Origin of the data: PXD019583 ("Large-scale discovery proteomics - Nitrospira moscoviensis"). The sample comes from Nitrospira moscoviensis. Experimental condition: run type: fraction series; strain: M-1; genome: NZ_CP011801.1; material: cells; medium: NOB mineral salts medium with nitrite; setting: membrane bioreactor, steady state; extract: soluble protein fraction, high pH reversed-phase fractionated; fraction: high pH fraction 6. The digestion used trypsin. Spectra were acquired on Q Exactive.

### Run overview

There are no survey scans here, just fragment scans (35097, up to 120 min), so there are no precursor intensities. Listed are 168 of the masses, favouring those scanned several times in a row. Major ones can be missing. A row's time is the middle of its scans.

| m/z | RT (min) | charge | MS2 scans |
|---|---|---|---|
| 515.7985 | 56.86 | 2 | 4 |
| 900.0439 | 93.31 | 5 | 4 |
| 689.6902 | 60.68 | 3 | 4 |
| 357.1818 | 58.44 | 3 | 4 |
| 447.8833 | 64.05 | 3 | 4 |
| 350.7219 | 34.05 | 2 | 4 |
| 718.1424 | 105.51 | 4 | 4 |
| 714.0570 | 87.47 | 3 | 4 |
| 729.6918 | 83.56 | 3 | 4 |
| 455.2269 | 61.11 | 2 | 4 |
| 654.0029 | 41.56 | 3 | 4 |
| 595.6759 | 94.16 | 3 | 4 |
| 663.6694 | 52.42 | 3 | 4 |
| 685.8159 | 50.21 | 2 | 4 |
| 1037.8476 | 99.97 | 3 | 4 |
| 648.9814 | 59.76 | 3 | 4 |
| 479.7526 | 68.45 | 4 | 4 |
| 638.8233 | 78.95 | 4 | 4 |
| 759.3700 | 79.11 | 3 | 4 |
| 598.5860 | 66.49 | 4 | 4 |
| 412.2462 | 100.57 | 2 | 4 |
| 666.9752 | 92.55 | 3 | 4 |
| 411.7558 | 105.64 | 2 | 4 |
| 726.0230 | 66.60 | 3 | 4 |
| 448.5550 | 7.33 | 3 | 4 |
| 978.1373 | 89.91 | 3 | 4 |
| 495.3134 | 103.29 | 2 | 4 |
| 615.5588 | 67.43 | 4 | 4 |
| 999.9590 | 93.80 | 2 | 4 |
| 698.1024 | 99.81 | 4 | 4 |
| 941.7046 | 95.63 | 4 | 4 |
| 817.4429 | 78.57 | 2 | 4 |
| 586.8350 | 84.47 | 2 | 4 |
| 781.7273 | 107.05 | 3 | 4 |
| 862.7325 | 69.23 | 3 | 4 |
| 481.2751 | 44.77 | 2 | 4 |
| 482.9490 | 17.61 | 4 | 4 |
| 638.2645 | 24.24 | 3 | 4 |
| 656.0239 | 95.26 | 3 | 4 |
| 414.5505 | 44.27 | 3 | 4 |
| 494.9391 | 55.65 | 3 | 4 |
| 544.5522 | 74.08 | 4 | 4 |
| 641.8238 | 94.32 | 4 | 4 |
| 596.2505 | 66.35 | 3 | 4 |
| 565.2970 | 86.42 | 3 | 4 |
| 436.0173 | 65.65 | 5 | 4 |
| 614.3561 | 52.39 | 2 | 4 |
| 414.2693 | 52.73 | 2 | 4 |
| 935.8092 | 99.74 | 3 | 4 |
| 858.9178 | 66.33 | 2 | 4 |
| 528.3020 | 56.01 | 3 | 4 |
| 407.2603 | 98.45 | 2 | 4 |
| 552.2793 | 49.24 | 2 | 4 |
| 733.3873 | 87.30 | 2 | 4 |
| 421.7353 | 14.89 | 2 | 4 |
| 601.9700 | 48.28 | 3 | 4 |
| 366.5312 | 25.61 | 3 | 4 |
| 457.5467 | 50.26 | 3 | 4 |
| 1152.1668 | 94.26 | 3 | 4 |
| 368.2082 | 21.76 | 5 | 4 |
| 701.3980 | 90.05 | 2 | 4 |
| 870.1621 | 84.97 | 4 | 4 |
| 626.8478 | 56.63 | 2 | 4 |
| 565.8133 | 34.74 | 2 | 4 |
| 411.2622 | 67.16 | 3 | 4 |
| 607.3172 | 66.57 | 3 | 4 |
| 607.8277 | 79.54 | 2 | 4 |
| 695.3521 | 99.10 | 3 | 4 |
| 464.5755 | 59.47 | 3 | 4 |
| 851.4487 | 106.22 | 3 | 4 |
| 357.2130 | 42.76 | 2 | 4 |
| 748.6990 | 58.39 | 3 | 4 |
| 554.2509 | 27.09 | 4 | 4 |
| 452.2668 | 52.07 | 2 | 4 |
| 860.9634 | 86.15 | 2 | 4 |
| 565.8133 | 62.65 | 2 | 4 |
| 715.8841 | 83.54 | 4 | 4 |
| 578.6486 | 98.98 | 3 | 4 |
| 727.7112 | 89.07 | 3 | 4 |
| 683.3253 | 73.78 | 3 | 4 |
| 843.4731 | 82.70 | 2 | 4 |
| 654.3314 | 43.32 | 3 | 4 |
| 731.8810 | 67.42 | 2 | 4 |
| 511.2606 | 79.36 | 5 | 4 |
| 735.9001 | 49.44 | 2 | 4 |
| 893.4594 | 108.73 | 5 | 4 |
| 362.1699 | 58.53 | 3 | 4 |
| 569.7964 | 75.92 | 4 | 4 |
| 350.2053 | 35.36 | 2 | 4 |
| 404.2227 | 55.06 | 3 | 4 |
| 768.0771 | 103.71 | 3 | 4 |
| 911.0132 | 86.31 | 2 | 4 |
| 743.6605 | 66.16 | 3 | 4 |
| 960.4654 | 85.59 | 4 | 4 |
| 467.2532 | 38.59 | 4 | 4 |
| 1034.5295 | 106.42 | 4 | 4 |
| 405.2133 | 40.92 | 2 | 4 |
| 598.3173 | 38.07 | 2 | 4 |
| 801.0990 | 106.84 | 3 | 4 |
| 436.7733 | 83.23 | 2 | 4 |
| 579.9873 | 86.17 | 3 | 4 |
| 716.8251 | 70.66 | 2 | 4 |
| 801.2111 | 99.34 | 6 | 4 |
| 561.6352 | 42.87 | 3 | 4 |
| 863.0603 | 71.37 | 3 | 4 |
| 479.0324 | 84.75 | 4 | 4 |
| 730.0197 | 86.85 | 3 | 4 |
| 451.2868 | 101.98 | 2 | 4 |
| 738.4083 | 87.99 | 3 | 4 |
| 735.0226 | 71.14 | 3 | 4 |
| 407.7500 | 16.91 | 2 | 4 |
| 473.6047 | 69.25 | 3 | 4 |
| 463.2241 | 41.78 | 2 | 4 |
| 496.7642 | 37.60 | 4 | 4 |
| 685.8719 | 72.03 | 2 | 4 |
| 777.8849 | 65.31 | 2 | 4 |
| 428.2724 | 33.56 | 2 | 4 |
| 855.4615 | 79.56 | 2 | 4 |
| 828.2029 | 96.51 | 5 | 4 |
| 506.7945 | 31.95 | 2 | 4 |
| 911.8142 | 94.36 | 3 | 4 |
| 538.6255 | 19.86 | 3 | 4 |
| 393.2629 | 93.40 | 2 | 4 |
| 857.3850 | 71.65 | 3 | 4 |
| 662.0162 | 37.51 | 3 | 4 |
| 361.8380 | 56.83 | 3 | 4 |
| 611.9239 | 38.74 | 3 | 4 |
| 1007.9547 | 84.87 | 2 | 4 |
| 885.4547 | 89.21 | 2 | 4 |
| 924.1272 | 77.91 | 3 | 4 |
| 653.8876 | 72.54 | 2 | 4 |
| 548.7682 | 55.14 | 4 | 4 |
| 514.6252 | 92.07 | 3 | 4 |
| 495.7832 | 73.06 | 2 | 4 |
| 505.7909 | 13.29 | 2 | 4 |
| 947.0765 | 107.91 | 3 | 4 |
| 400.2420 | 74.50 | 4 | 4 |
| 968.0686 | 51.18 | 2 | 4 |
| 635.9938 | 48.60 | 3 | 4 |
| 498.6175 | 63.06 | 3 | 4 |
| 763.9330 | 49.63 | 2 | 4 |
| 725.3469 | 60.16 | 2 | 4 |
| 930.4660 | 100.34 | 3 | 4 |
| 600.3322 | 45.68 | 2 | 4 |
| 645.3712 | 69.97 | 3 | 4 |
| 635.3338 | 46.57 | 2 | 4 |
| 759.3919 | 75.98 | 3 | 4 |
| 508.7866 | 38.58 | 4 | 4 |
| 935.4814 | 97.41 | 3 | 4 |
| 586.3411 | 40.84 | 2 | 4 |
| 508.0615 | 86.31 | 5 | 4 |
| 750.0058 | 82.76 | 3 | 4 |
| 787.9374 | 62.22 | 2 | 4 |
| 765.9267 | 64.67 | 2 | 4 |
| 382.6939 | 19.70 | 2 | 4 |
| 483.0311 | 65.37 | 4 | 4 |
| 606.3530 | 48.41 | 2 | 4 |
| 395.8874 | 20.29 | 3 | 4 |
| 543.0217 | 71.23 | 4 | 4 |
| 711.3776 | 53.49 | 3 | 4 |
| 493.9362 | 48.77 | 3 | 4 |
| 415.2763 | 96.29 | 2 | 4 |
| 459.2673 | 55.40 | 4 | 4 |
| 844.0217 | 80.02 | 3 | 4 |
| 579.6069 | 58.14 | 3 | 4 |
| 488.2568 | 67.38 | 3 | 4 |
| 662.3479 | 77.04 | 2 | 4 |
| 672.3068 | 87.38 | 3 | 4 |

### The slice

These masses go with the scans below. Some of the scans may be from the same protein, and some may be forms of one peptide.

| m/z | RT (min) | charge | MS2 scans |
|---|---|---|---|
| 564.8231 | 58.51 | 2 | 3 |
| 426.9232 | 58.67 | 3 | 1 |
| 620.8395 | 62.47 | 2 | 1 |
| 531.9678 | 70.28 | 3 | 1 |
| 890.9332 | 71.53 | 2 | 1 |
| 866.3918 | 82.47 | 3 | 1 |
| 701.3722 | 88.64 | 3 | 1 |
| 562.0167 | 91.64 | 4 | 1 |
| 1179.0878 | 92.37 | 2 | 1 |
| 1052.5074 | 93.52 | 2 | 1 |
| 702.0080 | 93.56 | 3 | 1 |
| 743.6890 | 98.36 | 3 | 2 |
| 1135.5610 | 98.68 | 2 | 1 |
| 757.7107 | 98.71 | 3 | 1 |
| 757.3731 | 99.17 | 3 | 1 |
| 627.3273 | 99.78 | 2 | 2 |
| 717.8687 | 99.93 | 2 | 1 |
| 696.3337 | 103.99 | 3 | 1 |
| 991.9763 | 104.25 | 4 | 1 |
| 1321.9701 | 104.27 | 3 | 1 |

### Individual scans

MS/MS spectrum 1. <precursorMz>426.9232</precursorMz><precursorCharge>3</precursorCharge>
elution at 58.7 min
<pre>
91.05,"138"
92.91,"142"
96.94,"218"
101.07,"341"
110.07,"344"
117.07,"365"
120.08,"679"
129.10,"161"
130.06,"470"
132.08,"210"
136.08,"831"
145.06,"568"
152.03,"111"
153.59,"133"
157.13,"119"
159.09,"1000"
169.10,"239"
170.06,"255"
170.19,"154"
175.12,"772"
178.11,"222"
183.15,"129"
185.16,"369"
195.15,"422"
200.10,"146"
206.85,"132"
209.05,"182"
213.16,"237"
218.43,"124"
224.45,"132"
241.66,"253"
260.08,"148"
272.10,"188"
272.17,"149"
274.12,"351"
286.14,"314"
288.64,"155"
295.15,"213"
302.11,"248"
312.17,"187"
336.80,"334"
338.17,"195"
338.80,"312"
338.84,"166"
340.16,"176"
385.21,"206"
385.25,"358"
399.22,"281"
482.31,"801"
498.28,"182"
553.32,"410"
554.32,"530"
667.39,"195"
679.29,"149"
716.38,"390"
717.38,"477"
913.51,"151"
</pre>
Best hit: IVADVLGQPPLR as its M+1 isotope
How sure: 0.99
Protein: Bifunctional uridylyltransferase/uridylyl-removing enzyme (glnD, A0A0K2GAR8)
Matched peaks: 175.12 = y1, 385.25 = y3, 482.31 = y4, 241.66 = y4^2+, 667.39 = y6, 213.16 = b2, 399.22 = b4, 498.28 = b5, 195.15 = b2-H2O, 185.16 = a2, 286.14 = internal VAD, 385.21 = internal VADV, 101.07 = immonium Q

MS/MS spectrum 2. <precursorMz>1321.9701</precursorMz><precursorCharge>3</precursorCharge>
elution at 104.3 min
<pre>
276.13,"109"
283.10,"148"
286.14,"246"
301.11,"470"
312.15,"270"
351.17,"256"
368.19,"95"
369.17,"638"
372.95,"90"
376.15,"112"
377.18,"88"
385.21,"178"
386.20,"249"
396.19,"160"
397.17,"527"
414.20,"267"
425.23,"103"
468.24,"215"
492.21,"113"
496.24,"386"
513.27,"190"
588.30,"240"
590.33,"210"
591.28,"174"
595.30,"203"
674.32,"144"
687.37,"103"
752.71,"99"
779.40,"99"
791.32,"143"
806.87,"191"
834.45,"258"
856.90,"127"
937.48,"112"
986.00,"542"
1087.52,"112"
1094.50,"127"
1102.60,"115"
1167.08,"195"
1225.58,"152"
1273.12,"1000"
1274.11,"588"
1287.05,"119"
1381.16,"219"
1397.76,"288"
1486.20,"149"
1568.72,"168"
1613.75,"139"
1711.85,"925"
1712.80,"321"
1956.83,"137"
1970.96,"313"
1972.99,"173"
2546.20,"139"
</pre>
Best hit: QDGIVVDTFQVTDPDYAGAPPADRLESVGDMIC(cam)AVLK as its M+1 isotope
How sure: 0.85
Protein: Bifunctional uridylyltransferase/uridylyl-removing enzyme (glnD, A0A0K2GAR8)
Matched peaks: 590.33 = y5, 834.45 = y7, 937.48 = y17^2+, 986.00 = y18^2+, 1167.08 = y22^2+, 1273.12 = y24^2+, 1381.16 = y26^2+, 301.11 = b3, 414.20 = b4, 513.27 = b5, 588.30 = y11-NH3^2+, 1486.20 = y28-NH3^2+, 283.10 = b3-H2O, 396.19 = b4-H2O, 397.17 = b4-NH3, 496.24 = b5-NH3, 595.30 = b6-NH3, 1613.75 = b15-NH3, 386.20 = a4, 276.13 = internal FQ, 286.14 = internal DGI, 376.15 = internal PDY, 377.18 = internal TFQ, 385.21 = internal DGIV, 492.21 = internal DTFQ

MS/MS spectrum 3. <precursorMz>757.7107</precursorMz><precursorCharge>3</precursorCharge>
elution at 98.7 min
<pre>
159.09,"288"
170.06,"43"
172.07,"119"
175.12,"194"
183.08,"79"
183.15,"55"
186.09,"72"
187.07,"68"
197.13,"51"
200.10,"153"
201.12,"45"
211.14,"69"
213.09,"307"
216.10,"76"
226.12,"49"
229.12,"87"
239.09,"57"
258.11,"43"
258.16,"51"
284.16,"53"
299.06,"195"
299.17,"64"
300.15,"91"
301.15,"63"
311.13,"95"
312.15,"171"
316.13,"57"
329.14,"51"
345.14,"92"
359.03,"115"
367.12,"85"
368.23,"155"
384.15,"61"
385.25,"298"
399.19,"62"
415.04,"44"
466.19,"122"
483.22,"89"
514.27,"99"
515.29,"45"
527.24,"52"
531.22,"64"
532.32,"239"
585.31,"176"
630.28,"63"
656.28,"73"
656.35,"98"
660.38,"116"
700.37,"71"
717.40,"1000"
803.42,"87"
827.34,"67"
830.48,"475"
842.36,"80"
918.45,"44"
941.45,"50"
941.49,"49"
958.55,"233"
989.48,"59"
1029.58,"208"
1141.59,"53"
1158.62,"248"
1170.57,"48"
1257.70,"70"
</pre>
Best hit: GNPDVSQEWVEAQLGQFPLR as its M+1 isotope
How sure: 0.99
Protein: Bifunctional uridylyltransferase/uridylyl-removing enzyme (glnD, A0A0K2GAR8)
Matched peaks: 175.12 = y1, 385.25 = y3, 532.32 = y4, 660.38 = y5, 717.40 = y6, 830.48 = y7, 958.55 = y8, 1029.58 = y9, 515.29 = y9^2+, 1158.62 = y10, 1257.70 = y11, 172.07 = b2, 384.15 = b4, 483.22 = b5, 827.34 = b8, 368.23 = y3-NH3, 700.37 = y6-NH3, 1141.59 = y10-NH3, 367.12 = b4-NH3, 466.19 = b5-NH3, 183.15 = internal PL-CO, 186.09 = internal GQ, 200.10 = internal AQ, 201.12 = internal VE-CO, 211.14 = internal PL, 213.09 = internal PD, 216.10 = internal SQ, 229.12 = internal VE, 258.11 = internal QE, 299.17 = internal QLG, 300.15 = internal VEA, 311.13 = internal EAQ-H2O, 312.15 = internal PDV, 316.13 = internal EW, 329.14 = internal EAQ, 345.14 = internal SQE, 399.19 = internal PDVS, 527.24 = internal PDVSQ, 531.22 = internal SQEW, 159.09 = immonium W

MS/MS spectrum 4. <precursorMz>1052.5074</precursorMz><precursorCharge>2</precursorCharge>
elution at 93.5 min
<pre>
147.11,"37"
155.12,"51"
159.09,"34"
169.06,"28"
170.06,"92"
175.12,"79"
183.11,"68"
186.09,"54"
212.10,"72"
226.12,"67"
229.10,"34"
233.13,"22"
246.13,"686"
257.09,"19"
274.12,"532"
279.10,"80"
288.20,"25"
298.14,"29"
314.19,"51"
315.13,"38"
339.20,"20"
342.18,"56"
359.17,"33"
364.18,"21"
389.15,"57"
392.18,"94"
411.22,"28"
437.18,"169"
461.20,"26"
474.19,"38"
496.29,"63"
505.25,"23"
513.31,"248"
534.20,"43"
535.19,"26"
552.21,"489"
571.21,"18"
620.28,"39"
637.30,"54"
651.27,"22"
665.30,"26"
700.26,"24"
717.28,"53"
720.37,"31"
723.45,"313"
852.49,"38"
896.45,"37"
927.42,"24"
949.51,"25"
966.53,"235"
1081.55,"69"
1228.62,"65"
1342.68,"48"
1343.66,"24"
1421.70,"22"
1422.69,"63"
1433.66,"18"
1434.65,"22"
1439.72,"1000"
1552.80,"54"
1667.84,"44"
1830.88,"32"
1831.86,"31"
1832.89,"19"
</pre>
Best hit: C(cam)LYDIPNFDNEPLPQIR
How sure: 0.99
Protein: Uncharacterized protein (NITMOv2_0363, A0A0K2G7F4)
Matched peaks: 175.12 = y1, 288.20 = y2, 513.31 = y4, 723.45 = y6, 852.49 = y7, 966.53 = y8, 1081.55 = y9, 1228.62 = y10, 1342.68 = y11, 1439.72 = y12, 720.37 = y12^2+, 1552.80 = y13, 1667.84 = y14, 1830.88 = y15, 274.12 = b2, 437.18 = b3, 552.21 = b4, 665.30 = b5, 496.29 = y4-NH3, 949.51 = y8-NH3, 1421.70 = y12-H2O, 1422.69 = y12-NH3, 534.20 = b4-H2O, 246.13 = a2, 637.30 = a5, 212.10 = internal PN, 226.12 = internal PQ, 279.10 = internal YD, 339.20 = internal LPQ, 359.17 = internal PNF, 392.18 = internal LYD, 717.28 = internal PNFDNE

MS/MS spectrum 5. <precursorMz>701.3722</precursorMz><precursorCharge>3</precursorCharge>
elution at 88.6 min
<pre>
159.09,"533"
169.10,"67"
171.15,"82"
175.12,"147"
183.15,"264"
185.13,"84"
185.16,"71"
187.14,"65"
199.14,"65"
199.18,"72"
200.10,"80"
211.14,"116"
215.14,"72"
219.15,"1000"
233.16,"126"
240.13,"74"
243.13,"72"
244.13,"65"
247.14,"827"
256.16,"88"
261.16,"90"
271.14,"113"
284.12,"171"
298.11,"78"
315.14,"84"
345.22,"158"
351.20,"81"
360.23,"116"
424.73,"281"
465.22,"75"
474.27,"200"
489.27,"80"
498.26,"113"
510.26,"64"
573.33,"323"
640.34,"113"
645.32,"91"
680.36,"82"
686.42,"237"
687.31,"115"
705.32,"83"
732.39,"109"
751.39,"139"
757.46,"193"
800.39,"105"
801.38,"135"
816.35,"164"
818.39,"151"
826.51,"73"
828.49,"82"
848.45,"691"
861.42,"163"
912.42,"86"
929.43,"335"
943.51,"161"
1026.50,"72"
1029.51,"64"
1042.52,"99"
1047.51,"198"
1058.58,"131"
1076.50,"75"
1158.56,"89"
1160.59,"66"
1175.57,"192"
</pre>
Best hit: LAGVMAANGLQILDAQIM(ox)TR
How sure: 0.30
Other contenders: LAGVM(ox)AANGLQILDAQIMTR - 0.20; VKSYSLDELARHLDELGR as its M+1 isotope - 0.15
Protein: Bifunctional uridylyltransferase/uridylyl-removing enzyme (glnD, A0A0K2GAR8), if the peptide is right
Matched peaks, taking the likeliest candidate: 175.12 = y1, 185.13 = b2, 1058.58 = y9-H2O

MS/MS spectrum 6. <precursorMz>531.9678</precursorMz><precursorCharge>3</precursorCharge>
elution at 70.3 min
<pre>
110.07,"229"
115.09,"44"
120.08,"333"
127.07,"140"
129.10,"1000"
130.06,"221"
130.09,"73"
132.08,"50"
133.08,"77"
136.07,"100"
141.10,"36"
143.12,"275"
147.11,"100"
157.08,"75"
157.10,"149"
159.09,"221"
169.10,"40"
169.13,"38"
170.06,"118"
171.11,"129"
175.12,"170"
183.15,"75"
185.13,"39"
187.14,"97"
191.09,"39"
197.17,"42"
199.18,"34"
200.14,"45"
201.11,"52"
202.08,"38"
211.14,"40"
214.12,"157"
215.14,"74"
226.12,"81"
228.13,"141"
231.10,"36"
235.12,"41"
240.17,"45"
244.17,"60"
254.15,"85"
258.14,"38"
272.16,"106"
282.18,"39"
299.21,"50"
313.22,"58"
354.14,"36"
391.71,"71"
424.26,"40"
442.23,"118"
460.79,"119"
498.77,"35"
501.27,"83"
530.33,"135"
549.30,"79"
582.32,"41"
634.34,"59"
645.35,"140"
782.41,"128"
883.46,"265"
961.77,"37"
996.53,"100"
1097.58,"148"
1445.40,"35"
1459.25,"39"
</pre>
Best hit: GVGLGLTITHDIIER
How sure: 0.99
Protein: histidine kinase (NITMOv2_3256, A0A0K2GFC2)
Matched peaks: 175.12 = y1, 530.33 = y4, 645.35 = y5, 782.41 = y6, 391.71 = y6^2+, 883.46 = y7, 442.23 = y7^2+, 996.53 = y8, 498.77 = y8^2+, 1097.58 = y9, 549.30 = y9^2+, 634.34 = y11^2+, 157.10 = b2, 214.12 = b3, 129.10 = a2, 143.12 = internal GL-CO, 171.11 = internal GL, 187.14 = internal LT-CO, 215.14 = internal LT, 228.13 = internal GLG, 254.15 = internal GLT-H2O, 272.16 = internal GLT, 354.14 = internal THD, 110.07 = immonium H

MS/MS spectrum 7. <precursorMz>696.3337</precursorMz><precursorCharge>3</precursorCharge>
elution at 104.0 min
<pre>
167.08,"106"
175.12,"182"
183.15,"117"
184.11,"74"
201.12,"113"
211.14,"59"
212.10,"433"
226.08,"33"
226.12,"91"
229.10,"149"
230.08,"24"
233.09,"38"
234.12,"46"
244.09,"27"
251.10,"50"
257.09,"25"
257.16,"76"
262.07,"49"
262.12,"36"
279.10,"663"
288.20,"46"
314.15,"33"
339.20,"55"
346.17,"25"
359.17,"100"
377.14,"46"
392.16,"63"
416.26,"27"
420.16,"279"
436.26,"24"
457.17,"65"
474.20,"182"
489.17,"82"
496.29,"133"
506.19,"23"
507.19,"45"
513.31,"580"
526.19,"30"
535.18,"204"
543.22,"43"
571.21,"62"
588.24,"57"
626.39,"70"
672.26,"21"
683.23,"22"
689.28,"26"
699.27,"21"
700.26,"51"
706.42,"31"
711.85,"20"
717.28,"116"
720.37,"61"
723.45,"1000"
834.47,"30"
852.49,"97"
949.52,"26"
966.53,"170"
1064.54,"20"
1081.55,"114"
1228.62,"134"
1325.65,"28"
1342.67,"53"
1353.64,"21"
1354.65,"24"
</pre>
Compared with scan 4, this peptide measures about 17.02 Da lighter. Shared peaks include that scan's y4, y6, y7, y8, y9, y10, y11 and y12^2+. Shifted by that mass: that scan's b2 to 257.09, b3 to 420.16, b4 to 535.18.
Best hit: C(pyrocam)LYDIPNFDNEPLPQIR
How sure: 0.75
Protein: Uncharacterized protein (NITMOv2_0363, A0A0K2G7F4), if the peptide is right
Matched peaks: 175.12 = y1, 288.20 = y2, 416.26 = y3, 513.31 = y4, 257.16 = y4^2+, 626.39 = y5, 723.45 = y6, 852.49 = y7, 966.53 = y8, 1081.55 = y9, 1228.62 = y10, 1342.67 = y11, 720.37 = y12^2+, 257.09 = b2, 420.16 = b3, 535.18 = b4, 496.29 = y4-NH3, 706.42 = y6-NH3, 834.47 = y7-H2O, 1064.54 = y9-NH3, 711.85 = y12-NH3^2+, 229.10 = a2, 392.16 = a3, 183.15 = internal IP-CO, 184.11 = internal PN-CO, 211.14 = internal IP, 212.10 = internal PN, 226.08 = internal NE-H2O, 226.12 = internal PQ, 230.08 = internal DN, 234.12 = internal NF-CO, 244.09 = internal NE, 251.10 = internal YD-CO, 262.12 = internal NF, 279.10 = internal YD, 339.20 = internal LPQ, 359.17 = internal PNF, 377.14 = internal NFD, 436.26 = internal PLPQ, 474.20 = internal PNFD, 506.19 = internal FDNE, 588.24 = internal PNFDN, 717.28 = internal PNFDNE

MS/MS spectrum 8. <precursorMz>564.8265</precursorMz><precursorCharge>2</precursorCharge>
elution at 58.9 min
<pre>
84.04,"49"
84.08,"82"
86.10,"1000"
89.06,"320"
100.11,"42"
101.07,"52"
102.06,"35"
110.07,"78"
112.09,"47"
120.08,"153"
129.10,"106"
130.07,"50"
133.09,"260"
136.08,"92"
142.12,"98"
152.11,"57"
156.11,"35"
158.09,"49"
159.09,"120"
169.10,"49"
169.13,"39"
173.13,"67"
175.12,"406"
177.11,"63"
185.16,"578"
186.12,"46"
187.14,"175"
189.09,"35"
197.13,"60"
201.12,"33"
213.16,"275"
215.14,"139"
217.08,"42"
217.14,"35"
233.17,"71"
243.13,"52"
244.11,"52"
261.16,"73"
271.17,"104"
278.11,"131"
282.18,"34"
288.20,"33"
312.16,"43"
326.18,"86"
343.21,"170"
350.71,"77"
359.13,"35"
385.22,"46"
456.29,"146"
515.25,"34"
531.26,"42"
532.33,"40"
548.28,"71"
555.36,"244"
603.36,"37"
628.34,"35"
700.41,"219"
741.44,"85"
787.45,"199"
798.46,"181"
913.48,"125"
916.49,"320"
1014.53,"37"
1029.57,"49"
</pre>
Best hit: VLESPALLMR
How sure: 0.90
Protein: Bifunctional uridylyltransferase/uridylyl-removing enzyme (glnD, A0A0K2GAR8)
Matched peaks: 175.12 = y1, 532.33 = y4, 603.36 = y5, 700.41 = y6, 350.71 = y6^2+, 787.45 = y7, 916.49 = y8, 1029.57 = y9, 213.16 = b2, 158.09 = y1-NH3, 385.22 = y7-H2O^2+, 185.16 = a2, 169.10 = internal PA, 189.09 = internal ES-CO, 217.08 = internal ES, 243.13 = internal LE, 282.18 = internal PAL, 84.04 = immonium E-H2O, 86.10 = immonium L/I, 102.06 = immonium E, 112.09 = immonium R-NH3
Probable second peptide in the scan: LTDGWVLPAR, charge 2, m/z 564.31; its peaks: 215.14 = b2, 343.21 = y3, 456.29 = y4, 555.36 = y5, 741.44 = y6, 798.46 = y7, 913.48 = y8, 1014.53 = y9

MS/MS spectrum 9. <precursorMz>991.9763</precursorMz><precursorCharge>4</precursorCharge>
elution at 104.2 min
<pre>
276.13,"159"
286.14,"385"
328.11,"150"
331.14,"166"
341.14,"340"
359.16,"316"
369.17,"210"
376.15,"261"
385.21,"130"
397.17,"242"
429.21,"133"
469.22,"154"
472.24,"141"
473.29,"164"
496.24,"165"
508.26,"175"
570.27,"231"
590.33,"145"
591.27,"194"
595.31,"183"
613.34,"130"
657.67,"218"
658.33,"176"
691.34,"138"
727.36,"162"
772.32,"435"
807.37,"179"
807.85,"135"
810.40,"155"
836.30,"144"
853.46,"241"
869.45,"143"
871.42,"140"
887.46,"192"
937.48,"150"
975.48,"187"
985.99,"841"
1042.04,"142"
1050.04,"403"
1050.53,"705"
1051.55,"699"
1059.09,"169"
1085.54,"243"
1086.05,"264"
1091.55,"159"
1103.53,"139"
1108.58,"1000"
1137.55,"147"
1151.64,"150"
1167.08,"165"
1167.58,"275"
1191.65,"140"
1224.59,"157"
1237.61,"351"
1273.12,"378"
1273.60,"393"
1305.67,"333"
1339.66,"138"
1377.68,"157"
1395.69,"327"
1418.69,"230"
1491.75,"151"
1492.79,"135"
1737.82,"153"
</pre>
Best hit: QDGIVVDTFQVTDPDYAGAPPADRLESVGDMIC(cam)AVLK as its M+2 isotope
How sure: 0.80
Other contenders: QDGIVVDTFQ(deam)VTDPDYAGAPPADRLESVGDMIC(cam)AVLK as its M+1 isotope - 0.05
Protein: Bifunctional uridylyltransferase/uridylyl-removing enzyme (glnD, A0A0K2GAR8)
Matched peaks, taking the likeliest candidate: 590.33 = y5, 937.48 = y17^2+, 985.99 = y18^2+, 657.67 = y18^3+, 1050.04 = y20^2+, 1085.54 = y21^2+, 1167.08 = y22^2+, 1224.59 = y23^2+, 1273.12 = y24^2+, 727.36 = b7, 975.48 = b9, 1103.53 = b10, 1418.69 = b13, 397.17 = b4-NH3, 496.24 = b5-NH3, 595.31 = b6-NH3, 810.40 = b8-H2O, 286.14 = internal DGI, 328.11 = internal DPD, 331.14 = internal C(cam)AV, 359.16 = internal SVGD, 376.15 = internal PDY, 385.21 = internal DGIV, 1167.58 = y22^2+ iso1

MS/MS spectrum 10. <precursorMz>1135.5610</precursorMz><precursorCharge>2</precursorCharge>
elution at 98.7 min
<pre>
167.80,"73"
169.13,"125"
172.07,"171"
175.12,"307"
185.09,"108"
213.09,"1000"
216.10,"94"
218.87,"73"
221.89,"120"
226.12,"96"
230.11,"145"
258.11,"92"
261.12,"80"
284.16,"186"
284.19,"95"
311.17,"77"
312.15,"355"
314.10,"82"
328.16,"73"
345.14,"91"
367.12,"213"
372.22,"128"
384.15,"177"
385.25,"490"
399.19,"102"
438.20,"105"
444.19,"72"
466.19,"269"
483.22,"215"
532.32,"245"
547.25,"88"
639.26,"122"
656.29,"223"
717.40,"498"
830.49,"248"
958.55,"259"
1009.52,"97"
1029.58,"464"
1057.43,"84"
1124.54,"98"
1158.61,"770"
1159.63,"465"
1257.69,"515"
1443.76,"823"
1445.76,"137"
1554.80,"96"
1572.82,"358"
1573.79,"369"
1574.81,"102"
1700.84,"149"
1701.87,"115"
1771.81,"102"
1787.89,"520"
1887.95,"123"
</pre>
Best hit: GNPDVSQEWVEAQLGQFPLR
How sure: 0.99
Protein: Bifunctional uridylyltransferase/uridylyl-removing enzyme (glnD, A0A0K2GAR8)
Matched peaks: 175.12 = y1, 385.25 = y3, 532.32 = y4, 717.40 = y6, 830.49 = y7, 958.55 = y8, 1029.58 = y9, 1158.61 = y10, 1257.69 = y11, 1443.76 = y12, 1572.82 = y13, 1787.89 = y15, 172.07 = b2, 384.15 = b4, 483.22 = b5, 1554.80 = y13-H2O, 367.12 = b4-NH3, 466.19 = b5-NH3, 185.09 = internal PD-CO, 213.09 = internal PD, 216.10 = internal SQ, 230.11 = internal QE-CO, 258.11 = internal QE, 312.15 = internal PDV, 345.14 = internal SQE, 399.19 = internal PDVS, 656.29 = internal PDVSQE

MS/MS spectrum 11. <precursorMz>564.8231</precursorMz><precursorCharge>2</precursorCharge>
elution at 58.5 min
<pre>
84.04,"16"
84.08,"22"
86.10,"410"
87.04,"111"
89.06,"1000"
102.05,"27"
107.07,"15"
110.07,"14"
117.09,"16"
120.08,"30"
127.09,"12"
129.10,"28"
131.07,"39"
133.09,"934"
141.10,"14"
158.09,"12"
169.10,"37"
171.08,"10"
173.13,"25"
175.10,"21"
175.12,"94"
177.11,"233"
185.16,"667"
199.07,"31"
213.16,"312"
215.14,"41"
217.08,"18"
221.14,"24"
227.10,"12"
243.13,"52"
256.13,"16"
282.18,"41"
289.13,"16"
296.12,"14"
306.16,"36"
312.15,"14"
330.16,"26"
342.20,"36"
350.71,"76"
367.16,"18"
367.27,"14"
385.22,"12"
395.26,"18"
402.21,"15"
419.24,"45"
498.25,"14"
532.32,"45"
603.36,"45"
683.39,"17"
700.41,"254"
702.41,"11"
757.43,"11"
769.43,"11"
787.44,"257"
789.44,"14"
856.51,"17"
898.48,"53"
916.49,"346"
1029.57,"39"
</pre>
Same precursor as scan 8 and at about the same time. The peaks in common include that scan's y1, y4, y5, y6, y6^2+, y7, y8 and y9.
Best hit: VLESPALLMR
How sure: 0.99
Protein: Bifunctional uridylyltransferase/uridylyl-removing enzyme (glnD, A0A0K2GAR8)
Matched peaks: 175.12 = y1, 306.16 = y2, 419.24 = y3, 532.32 = y4, 603.36 = y5, 700.41 = y6, 350.71 = y6^2+, 787.44 = y7, 916.49 = y8, 1029.57 = y9, 213.16 = b2, 342.20 = b3, 158.09 = y1-NH3, 289.13 = y2-NH3, 402.21 = y3-NH3, 683.39 = y6-NH3, 769.43 = y7-H2O, 385.22 = y7-H2O^2+, 898.48 = y8-H2O, 185.16 = a2, 141.10 = internal PA-CO, 169.10 = internal PA, 199.07 = internal ES-H2O, 215.14 = internal LE-CO, 217.08 = internal ES, 243.13 = internal LE, 256.13 = internal SPA, 282.18 = internal PAL, 312.15 = internal LES-H2O, 330.16 = internal LES, 395.26 = internal PALL, 84.04 = immonium E-H2O, 86.10 = immonium L/I, 102.05 = immonium E

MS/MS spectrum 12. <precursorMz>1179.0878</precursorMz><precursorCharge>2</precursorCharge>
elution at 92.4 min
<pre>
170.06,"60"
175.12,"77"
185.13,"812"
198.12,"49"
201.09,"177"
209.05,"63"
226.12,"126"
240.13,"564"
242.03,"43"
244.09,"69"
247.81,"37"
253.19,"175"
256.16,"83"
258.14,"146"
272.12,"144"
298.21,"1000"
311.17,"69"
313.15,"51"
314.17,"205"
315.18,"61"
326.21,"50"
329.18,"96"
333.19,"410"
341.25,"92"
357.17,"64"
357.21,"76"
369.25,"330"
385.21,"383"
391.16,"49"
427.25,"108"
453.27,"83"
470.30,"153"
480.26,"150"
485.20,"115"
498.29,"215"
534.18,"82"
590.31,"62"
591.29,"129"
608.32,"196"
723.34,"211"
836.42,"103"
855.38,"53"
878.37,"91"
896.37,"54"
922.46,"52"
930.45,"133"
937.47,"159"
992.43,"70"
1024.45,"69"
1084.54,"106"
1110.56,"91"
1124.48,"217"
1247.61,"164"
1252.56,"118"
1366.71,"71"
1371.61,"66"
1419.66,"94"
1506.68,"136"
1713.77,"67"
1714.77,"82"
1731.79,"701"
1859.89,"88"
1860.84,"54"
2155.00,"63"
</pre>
Best hit: ALLAEKPQSGDYFTLDQFWK
How sure: 0.99
Protein: Uncharacterized protein (NITMOv2_0363, A0A0K2G7F4)
Matched peaks: 333.19 = y2, 480.26 = y3, 608.32 = y4, 723.34 = y5, 836.42 = y6, 937.47 = y7, 1084.54 = y8, 1247.61 = y9, 1419.66 = y11, 1506.68 = y12, 1731.79 = y14, 1859.89 = y15, 930.45 = y15^2+, 185.13 = b2, 298.21 = b3, 369.25 = b4, 498.29 = b5, 1110.56 = b11, 315.18 = y2-H2O, 590.31 = y4-H2O, 591.29 = y4-NH3, 1713.77 = y14-H2O, 1714.77 = y14-NH3, 341.25 = a4, 470.30 = a5, 198.12 = internal PQ-CO, 201.09 = internal AE, 226.12 = internal PQ, 240.13 = internal EK-H2O, 244.09 = internal DQ, 258.14 = internal EK, 311.17 = internal AEK-H2O, 313.15 = internal PQS, 314.17 = internal LAE, 329.18 = internal AEK, 357.17 = internal LDQ, 391.16 = internal DQF, 427.25 = internal LLAE, 485.20 = internal PQSGD

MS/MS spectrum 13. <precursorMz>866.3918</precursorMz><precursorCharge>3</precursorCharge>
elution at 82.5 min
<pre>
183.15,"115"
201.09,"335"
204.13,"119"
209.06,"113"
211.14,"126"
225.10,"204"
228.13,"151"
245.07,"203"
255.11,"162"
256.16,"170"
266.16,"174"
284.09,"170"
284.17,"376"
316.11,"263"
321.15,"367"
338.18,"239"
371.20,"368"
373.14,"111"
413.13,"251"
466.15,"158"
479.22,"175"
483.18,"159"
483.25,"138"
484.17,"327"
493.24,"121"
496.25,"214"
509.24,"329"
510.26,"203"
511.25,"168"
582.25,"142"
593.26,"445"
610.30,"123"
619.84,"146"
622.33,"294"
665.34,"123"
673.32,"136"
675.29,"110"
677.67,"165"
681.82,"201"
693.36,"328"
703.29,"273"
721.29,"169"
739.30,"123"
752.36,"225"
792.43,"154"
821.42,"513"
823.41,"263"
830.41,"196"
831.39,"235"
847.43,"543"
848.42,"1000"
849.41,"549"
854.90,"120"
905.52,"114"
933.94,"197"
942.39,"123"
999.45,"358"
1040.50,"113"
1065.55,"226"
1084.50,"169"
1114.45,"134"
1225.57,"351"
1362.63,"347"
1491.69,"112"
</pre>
Best hit: QGDEAVMSAAFQHC(cam)C(cam)LVALGGYGR
How sure: 0.99
Protein: Bifunctional uridylyltransferase/uridylyl-removing enzyme (glnD, A0A0K2GAR8)
Matched peaks: 509.24 = y5, 622.33 = y6, 693.36 = y7, 792.43 = y8, 905.52 = y9, 1065.55 = y10, 1225.57 = y11, 1362.63 = y12, 681.82 = y12^2+, 854.90 = y15^2+, 933.94 = y17^2+, 999.45 = y18^2+, 1084.50 = y20^2+, 284.09 = b3-NH3, 413.13 = b4-NH3, 483.18 = b5-H2O, 484.17 = b5-NH3, 582.25 = b6-H2O, 942.39 = b10-H2O, 228.13 = internal LGG, 316.11 = internal DEA, 373.14 = internal GDEA

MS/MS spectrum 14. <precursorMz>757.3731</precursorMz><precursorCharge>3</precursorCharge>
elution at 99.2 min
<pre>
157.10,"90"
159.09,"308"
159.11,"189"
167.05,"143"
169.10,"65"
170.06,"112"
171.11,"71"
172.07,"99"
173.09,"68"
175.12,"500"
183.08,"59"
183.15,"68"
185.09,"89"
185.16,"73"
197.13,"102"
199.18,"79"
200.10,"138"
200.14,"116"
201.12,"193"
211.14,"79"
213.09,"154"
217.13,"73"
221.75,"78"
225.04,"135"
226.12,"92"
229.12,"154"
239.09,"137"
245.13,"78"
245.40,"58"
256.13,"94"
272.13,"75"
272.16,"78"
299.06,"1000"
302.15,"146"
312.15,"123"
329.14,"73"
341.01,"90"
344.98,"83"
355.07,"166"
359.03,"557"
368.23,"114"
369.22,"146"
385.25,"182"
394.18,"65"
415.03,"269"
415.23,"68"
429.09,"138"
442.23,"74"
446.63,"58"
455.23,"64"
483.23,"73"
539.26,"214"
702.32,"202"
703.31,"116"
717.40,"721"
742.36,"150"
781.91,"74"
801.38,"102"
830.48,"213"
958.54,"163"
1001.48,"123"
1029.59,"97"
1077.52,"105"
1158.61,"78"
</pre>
Same neutral mass as scan 10, in a different charge state and at about the same time. Recurring here: that scan's b2, y1, y3, y6, y7, y8 and y9.
Best hit: GNPDVSQEWVEAQLGQFPLR
How sure: 0.90
Protein: Bifunctional uridylyltransferase/uridylyl-removing enzyme (glnD, A0A0K2GAR8)
Matched peaks: 175.12 = y1, 385.25 = y3, 717.40 = y6, 830.48 = y7, 958.54 = y8, 1029.59 = y9, 172.07 = b2, 368.23 = y3-NH3, 312.15 = internal PDV, 329.14 = internal EAQ, 442.23 = internal EAQL, 159.09 = immonium W

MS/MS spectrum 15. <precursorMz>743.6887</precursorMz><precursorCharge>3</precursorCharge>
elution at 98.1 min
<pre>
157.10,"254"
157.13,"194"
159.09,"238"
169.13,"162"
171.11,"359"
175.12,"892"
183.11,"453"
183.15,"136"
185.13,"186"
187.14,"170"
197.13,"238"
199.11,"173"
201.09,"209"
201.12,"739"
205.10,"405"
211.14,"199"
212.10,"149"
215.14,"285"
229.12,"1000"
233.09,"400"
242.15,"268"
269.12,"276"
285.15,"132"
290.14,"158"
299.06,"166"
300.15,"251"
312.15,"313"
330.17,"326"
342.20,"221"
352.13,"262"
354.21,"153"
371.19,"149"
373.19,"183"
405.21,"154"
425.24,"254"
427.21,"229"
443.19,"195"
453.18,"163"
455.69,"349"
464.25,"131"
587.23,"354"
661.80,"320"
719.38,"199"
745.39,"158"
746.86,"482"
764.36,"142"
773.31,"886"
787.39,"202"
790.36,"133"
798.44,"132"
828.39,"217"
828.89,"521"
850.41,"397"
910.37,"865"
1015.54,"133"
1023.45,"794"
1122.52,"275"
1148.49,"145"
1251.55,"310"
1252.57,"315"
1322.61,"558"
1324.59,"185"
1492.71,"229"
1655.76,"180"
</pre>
Best hit: IDITMYGIAEVLHWC(cam)HDR
How sure: 0.99
Protein: Uncharacterized protein (NITMOv2_0363, A0A0K2G7F4)
Matched peaks: 175.12 = y1, 290.14 = y2, 427.21 = y3, 587.23 = y4, 773.31 = y5, 910.37 = y6, 455.69 = y6^2+, 1023.45 = y7, 1122.52 = y8, 1251.55 = y9, 1322.61 = y10, 661.80 = y10^2+, 1492.71 = y12, 746.86 = y12^2+, 1655.76 = y13, 828.39 = y13^2+, 229.12 = b2, 342.20 = b3, 205.10 = y3-H2O^2+, 425.24 = b4-H2O, 201.12 = a2, 157.13 = internal IA-CO, 171.11 = internal GI, 185.13 = internal IA, 187.14 = internal IT-CO, 197.13 = internal IT-H2O, 201.09 = internal AE, 215.14 = internal IT, 233.09 = internal TM, 242.15 = internal GIA, 300.15 = internal AEV, 312.15 = internal DIT-H2O, 330.17 = internal DIT, 352.13 = internal MYG, 371.19 = internal GIAE, 453.18 = internal TMYG, 159.09 = immonium W

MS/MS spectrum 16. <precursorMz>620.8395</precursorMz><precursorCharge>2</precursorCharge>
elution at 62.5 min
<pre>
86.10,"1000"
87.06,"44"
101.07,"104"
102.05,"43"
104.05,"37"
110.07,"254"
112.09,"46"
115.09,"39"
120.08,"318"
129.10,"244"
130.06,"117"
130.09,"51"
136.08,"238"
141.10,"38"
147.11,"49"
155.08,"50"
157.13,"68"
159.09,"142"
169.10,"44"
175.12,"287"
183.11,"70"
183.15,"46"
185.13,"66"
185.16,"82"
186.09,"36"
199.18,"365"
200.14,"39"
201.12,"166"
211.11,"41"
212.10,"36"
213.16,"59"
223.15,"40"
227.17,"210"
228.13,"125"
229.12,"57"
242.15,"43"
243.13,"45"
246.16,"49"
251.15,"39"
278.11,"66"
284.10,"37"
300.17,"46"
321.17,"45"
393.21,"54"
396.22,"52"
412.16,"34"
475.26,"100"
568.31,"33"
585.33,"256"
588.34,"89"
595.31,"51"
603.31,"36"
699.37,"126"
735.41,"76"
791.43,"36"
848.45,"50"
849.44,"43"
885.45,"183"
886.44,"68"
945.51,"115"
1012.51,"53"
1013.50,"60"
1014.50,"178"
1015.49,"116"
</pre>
Best hit: ILEWNPALER
How sure: 0.90
Protein: histidine kinase (NITMOv2_3256, A0A0K2GFC2)
Matched peaks: 175.12 = y1, 585.33 = y5, 699.37 = y6, 885.45 = y7, 1014.50 = y8, 227.17 = b2, 568.31 = y5-NH3, 199.18 = a2, 141.10 = internal PA-CO, 157.13 = internal AL-CO, 169.10 = internal PA, 185.13 = internal AL, 212.10 = internal NP, 243.13 = internal LE, 396.22 = internal NPAL, 86.10 = immonium L/I, 87.06 = immonium N, 102.05 = immonium E, 112.09 = immonium R-NH3, 159.09 = immonium W

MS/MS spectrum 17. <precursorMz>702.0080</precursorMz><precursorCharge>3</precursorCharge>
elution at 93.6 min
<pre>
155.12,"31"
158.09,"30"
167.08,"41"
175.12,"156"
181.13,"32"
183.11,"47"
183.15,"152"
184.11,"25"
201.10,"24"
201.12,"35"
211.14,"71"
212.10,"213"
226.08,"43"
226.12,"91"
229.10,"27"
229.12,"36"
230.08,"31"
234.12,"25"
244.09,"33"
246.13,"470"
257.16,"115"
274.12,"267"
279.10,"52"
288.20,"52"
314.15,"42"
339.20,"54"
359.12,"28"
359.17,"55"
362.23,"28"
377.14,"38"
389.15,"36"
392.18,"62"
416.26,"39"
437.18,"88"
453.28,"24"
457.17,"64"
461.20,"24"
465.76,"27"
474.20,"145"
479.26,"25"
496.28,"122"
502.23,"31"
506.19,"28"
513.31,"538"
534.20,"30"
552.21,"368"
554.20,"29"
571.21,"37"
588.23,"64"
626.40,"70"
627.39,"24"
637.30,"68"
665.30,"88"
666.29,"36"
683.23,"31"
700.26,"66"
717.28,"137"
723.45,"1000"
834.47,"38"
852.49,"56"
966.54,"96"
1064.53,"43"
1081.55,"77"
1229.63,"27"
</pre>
The same neutral mass as scan 4, in a different charge state and at about the same time. Shared peaks include scan 4's b5, y1, y2, y4, y6, y7, y8 and y9.
Best hit: C(cam)LYDIPNFDNEPLPQIR
How sure: 0.99
Protein: Uncharacterized protein (NITMOv2_0363, A0A0K2G7F4)
Matched peaks: 175.12 = y1, 288.20 = y2, 416.26 = y3, 513.31 = y4, 257.16 = y4^2+, 626.40 = y5, 723.45 = y6, 362.23 = y6^2+, 852.49 = y7, 966.54 = y8, 1081.55 = y9, 274.12 = b2, 437.18 = b3, 552.21 = b4, 665.30 = b5, 158.09 = y1-NH3, 496.28 = y4-NH3, 834.47 = y7-H2O, 1064.53 = y9-NH3, 534.20 = b4-H2O, 246.13 = a2, 637.30 = a5, 183.15 = internal IP-CO, 184.11 = internal PN-CO, 201.12 = internal DI-CO, 211.14 = internal IP, 212.10 = internal PN, 226.08 = internal NE-H2O, 226.12 = internal PQ, 229.12 = internal DI, 230.08 = internal DN, 244.09 = internal NE, 279.10 = internal YD, 339.20 = internal LPQ, 359.17 = internal PNF, 377.14 = internal NFD, 392.18 = internal LYD, 474.20 = internal PNFD, 506.19 = internal FDNE, 717.28 = internal PNFDNE

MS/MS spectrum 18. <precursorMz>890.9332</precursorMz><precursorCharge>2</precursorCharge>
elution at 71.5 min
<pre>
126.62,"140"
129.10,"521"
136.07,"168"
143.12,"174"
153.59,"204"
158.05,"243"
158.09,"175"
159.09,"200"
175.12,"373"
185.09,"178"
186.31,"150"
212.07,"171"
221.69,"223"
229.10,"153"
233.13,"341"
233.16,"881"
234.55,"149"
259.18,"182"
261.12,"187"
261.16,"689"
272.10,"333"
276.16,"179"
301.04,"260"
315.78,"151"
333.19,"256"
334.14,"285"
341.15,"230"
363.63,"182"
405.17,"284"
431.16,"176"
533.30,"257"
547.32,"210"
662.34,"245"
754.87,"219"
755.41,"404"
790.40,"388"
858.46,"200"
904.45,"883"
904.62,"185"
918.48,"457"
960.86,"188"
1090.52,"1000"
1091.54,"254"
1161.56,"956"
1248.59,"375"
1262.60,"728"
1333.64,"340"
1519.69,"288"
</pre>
Best hit: LFADATAWNQESLGTR as its M+1 isotope
How sure: 0.99
Protein: histidine kinase (NITMOv2_3256, A0A0K2GFC2)
Matched peaks: 175.12 = y1, 276.16 = y2, 333.19 = y3, 533.30 = y5, 662.34 = y6, 790.40 = y7, 904.45 = y8, 1090.52 = y9, 1161.56 = y10, 1262.60 = y11, 1333.64 = y12, 1519.69 = y14, 261.16 = b2, 158.09 = y1-NH3, 233.16 = a2, 334.14 = internal FAD, 405.17 = internal FADA, 159.09 = immonium W

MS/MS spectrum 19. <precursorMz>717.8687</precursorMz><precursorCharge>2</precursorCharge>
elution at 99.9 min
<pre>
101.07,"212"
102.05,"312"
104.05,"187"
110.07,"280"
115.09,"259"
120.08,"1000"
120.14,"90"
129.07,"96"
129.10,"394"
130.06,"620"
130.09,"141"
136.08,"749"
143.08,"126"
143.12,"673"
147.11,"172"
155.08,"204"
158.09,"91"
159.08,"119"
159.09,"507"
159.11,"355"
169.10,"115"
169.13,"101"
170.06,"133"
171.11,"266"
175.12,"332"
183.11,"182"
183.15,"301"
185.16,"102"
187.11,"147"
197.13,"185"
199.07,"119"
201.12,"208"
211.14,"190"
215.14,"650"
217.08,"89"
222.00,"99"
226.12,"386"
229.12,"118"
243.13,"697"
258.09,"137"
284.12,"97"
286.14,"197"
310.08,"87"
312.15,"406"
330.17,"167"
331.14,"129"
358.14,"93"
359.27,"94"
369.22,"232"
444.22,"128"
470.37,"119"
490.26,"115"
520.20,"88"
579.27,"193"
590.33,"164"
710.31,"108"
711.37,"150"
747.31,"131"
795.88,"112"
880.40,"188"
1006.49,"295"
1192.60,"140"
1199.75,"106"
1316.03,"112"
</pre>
Best hit: LESVGDMIC(cam)AVLK
How sure: 0.99
Protein: Bifunctional uridylyltransferase/uridylyl-removing enzyme (glnD, A0A0K2GAR8)
Matched peaks: 147.11 = y1, 359.27 = y3, 590.33 = y5, 1006.49 = y9, 1192.60 = y11, 243.13 = b2, 330.17 = b3, 129.10 = y1-H2O, 130.09 = y1-NH3, 312.15 = b3-H2O, 215.14 = a2, 331.14 = internal C(cam)AV, 444.22 = internal IC(cam)AV, 102.05 = immonium E, 104.05 = immonium M

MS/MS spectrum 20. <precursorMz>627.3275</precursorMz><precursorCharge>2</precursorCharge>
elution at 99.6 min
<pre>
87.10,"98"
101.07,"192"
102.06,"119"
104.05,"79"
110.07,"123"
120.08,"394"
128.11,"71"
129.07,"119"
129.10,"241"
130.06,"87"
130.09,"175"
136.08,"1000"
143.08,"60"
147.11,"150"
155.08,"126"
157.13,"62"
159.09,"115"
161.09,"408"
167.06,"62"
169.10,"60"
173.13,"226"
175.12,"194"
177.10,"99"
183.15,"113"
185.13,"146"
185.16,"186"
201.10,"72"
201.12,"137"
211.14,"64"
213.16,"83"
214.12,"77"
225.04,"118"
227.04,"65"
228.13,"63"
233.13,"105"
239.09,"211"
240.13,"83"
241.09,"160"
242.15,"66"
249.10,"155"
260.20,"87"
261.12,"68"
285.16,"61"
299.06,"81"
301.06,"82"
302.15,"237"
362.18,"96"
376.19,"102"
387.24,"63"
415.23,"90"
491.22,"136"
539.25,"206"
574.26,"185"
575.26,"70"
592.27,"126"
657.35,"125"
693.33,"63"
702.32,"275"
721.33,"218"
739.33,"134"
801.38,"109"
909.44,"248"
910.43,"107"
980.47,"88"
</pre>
Best hit: (pyro)-QHIETFLGAIAA
How sure: 0.99
Protein: Bifunctional uridylyltransferase/uridylyl-removing enzyme (glnD, A0A0K2GAR8)
Matched peaks: 161.09 = y2, 249.10 = b2, 362.18 = b3, 491.22 = b4, 592.27 = b5, 739.33 = b6, 909.44 = b8, 980.47 = b9, 143.08 = y2-H2O, 574.26 = b5-H2O, 721.33 = b6-H2O, 242.15 = internal LGA, 101.07 = immonium Q, 102.06 = immonium E, 110.07 = immonium H, 120.08 = immonium F

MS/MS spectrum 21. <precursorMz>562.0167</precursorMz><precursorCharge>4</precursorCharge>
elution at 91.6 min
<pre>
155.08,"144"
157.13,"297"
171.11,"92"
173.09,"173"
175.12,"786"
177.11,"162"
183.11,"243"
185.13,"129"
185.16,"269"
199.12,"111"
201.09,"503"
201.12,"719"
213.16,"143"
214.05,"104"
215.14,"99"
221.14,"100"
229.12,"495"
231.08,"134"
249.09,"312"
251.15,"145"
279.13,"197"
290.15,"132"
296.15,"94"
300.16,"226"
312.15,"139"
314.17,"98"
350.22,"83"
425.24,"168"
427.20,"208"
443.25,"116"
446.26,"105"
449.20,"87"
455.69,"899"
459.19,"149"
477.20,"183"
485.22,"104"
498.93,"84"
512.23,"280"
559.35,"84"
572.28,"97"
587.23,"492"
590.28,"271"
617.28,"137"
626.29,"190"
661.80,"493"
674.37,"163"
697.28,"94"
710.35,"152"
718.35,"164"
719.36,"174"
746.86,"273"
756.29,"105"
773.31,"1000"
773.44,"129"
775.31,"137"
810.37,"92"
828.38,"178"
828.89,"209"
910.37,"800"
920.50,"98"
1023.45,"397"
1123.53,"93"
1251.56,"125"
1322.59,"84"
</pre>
Against scan 15, this peptide measures about 15.99 Da heavier. The peaks in common include scan 15's y6, y6^2+, y7, y9, y10, y10^2+, y12^2+ and y13^2+.
Best hit: IDITM(ox)YGIAEVLHWC(cam)HDR
How sure: 0.99
Protein: Uncharacterized protein (NITMOv2_0363, A0A0K2G7F4)
Matched peaks: 175.12 = y1, 290.15 = y2, 427.20 = y3, 587.23 = y4, 773.31 = y5, 910.37 = y6, 455.69 = y6^2+, 1023.45 = y7, 512.23 = y7^2+, 1251.56 = y9, 626.29 = y9^2+, 1322.59 = y10, 661.80 = y10^2+, 718.35 = y11^2+, 746.86 = y12^2+, 828.38 = y13^2+, 229.12 = b2, 443.25 = b4, 590.28 = b5, 810.37 = b7, 1123.53 = b10, 756.29 = y5-NH3, 617.28 = y9-H2O^2+, 425.24 = b4-H2O, 572.28 = b5-H2O, 201.12 = a2, 157.13 = internal IA-CO, 171.11 = internal GI, 173.09 = internal AE-CO, 185.13 = internal IA, 185.16 = internal VL-CO, 201.09 = internal AE, 213.16 = internal VL, 215.14 = internal IT, 231.08 = internal TM(ox)-H2O, 249.09 = internal TM(ox), 251.15 = internal LH, 300.16 = internal AEV, 314.17 = internal IAE, 350.22 = internal VLH, 477.20 = internal DITM(ox), 828.89 = y13^2+ iso1

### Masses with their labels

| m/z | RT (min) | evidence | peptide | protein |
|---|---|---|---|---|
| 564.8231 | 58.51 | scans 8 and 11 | VLESPALLMR | glnD |
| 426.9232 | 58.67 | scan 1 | IVADVLGQPPLR as its M+1 isotope | glnD |
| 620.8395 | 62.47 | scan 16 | ILEWNPALER | histidine kinase (A0A0K2GFC2) |
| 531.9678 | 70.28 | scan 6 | GVGLGLTITHDIIER | histidine kinase (A0A0K2GFC2) |
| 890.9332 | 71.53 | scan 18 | LFADATAWNQESLGTR as its M+1 isotope | histidine kinase (A0A0K2GFC2) |
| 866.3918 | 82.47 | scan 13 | QGDEAVMSAAFQHC(cam)C(cam)LVALGGYGR | glnD |
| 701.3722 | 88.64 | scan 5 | LAGVMAANGLQILDAQIM(ox)TR (only a guess) | glnD, if the peptide is right |
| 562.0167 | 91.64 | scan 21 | IDITM(ox)YGIAEVLHWC(cam)HDR | Uncharacterized protein (A0A0K2G7F4) |
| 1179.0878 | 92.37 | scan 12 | ALLAEKPQSGDYFTLDQFWK | Uncharacterized protein (A0A0K2G7F4) |
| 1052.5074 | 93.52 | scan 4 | C(cam)LYDIPNFDNEPLPQIR | Uncharacterized protein (A0A0K2G7F4) |
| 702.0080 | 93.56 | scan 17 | C(cam)LYDIPNFDNEPLPQIR | Uncharacterized protein (A0A0K2G7F4) |
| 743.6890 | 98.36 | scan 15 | IDITMYGIAEVLHWC(cam)HDR | Uncharacterized protein (A0A0K2G7F4) |
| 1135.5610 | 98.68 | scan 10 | GNPDVSQEWVEAQLGQFPLR | glnD |
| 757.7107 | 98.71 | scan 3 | GNPDVSQEWVEAQLGQFPLR as its M+1 isotope | glnD |
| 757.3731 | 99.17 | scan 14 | GNPDVSQEWVEAQLGQFPLR | glnD |
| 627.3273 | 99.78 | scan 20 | (pyro)-QHIETFLGAIAA | glnD |
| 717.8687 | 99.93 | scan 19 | LESVGDMIC(cam)AVLK | glnD |
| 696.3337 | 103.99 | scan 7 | C(pyrocam)LYDIPNFDNEPLPQIR (uncertain) | Uncharacterized protein (A0A0K2G7F4), if the peptide is right |
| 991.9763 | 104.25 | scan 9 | QDGIVVDTFQVTDPDYAGAPPADRLESVGDMIC(cam)AVLK as its M+2 isotope (uncertain) | glnD |
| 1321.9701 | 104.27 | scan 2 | QDGIVVDTFQVTDPDYAGAPPADRLESVGDMIC(cam)AVLK as its M+1 isotope | glnD |

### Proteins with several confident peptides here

- Scans 1, 2, 3, 8, 9, 10, 11, 13, 14, 19 and 20: 7 peptides of Bifunctional uridylyltransferase/uridylyl-removing enzyme (glnD, A0A0K2GAR8). These scans cover residues 63-86, 364-373, 628-659, 735-771 and 880-891 of its 891 residues. Scan 5 may belong here too.
- Scans 4, 12, 15, 17 and 21: 3 peptides of Uncharacterized protein (NITMOv2_0363, A0A0K2G7F4). These scans cover residues 7-24, 42-61 and 79-95 of its 106 residues. Scan 7 may belong here too.
- Scans 6, 16 and 18: 3 peptides of histidine kinase (NITMOv2_3256, A0A0K2GFC2). These scans cover residues 127-142, 384-393 and 670-684 of its 711 residues.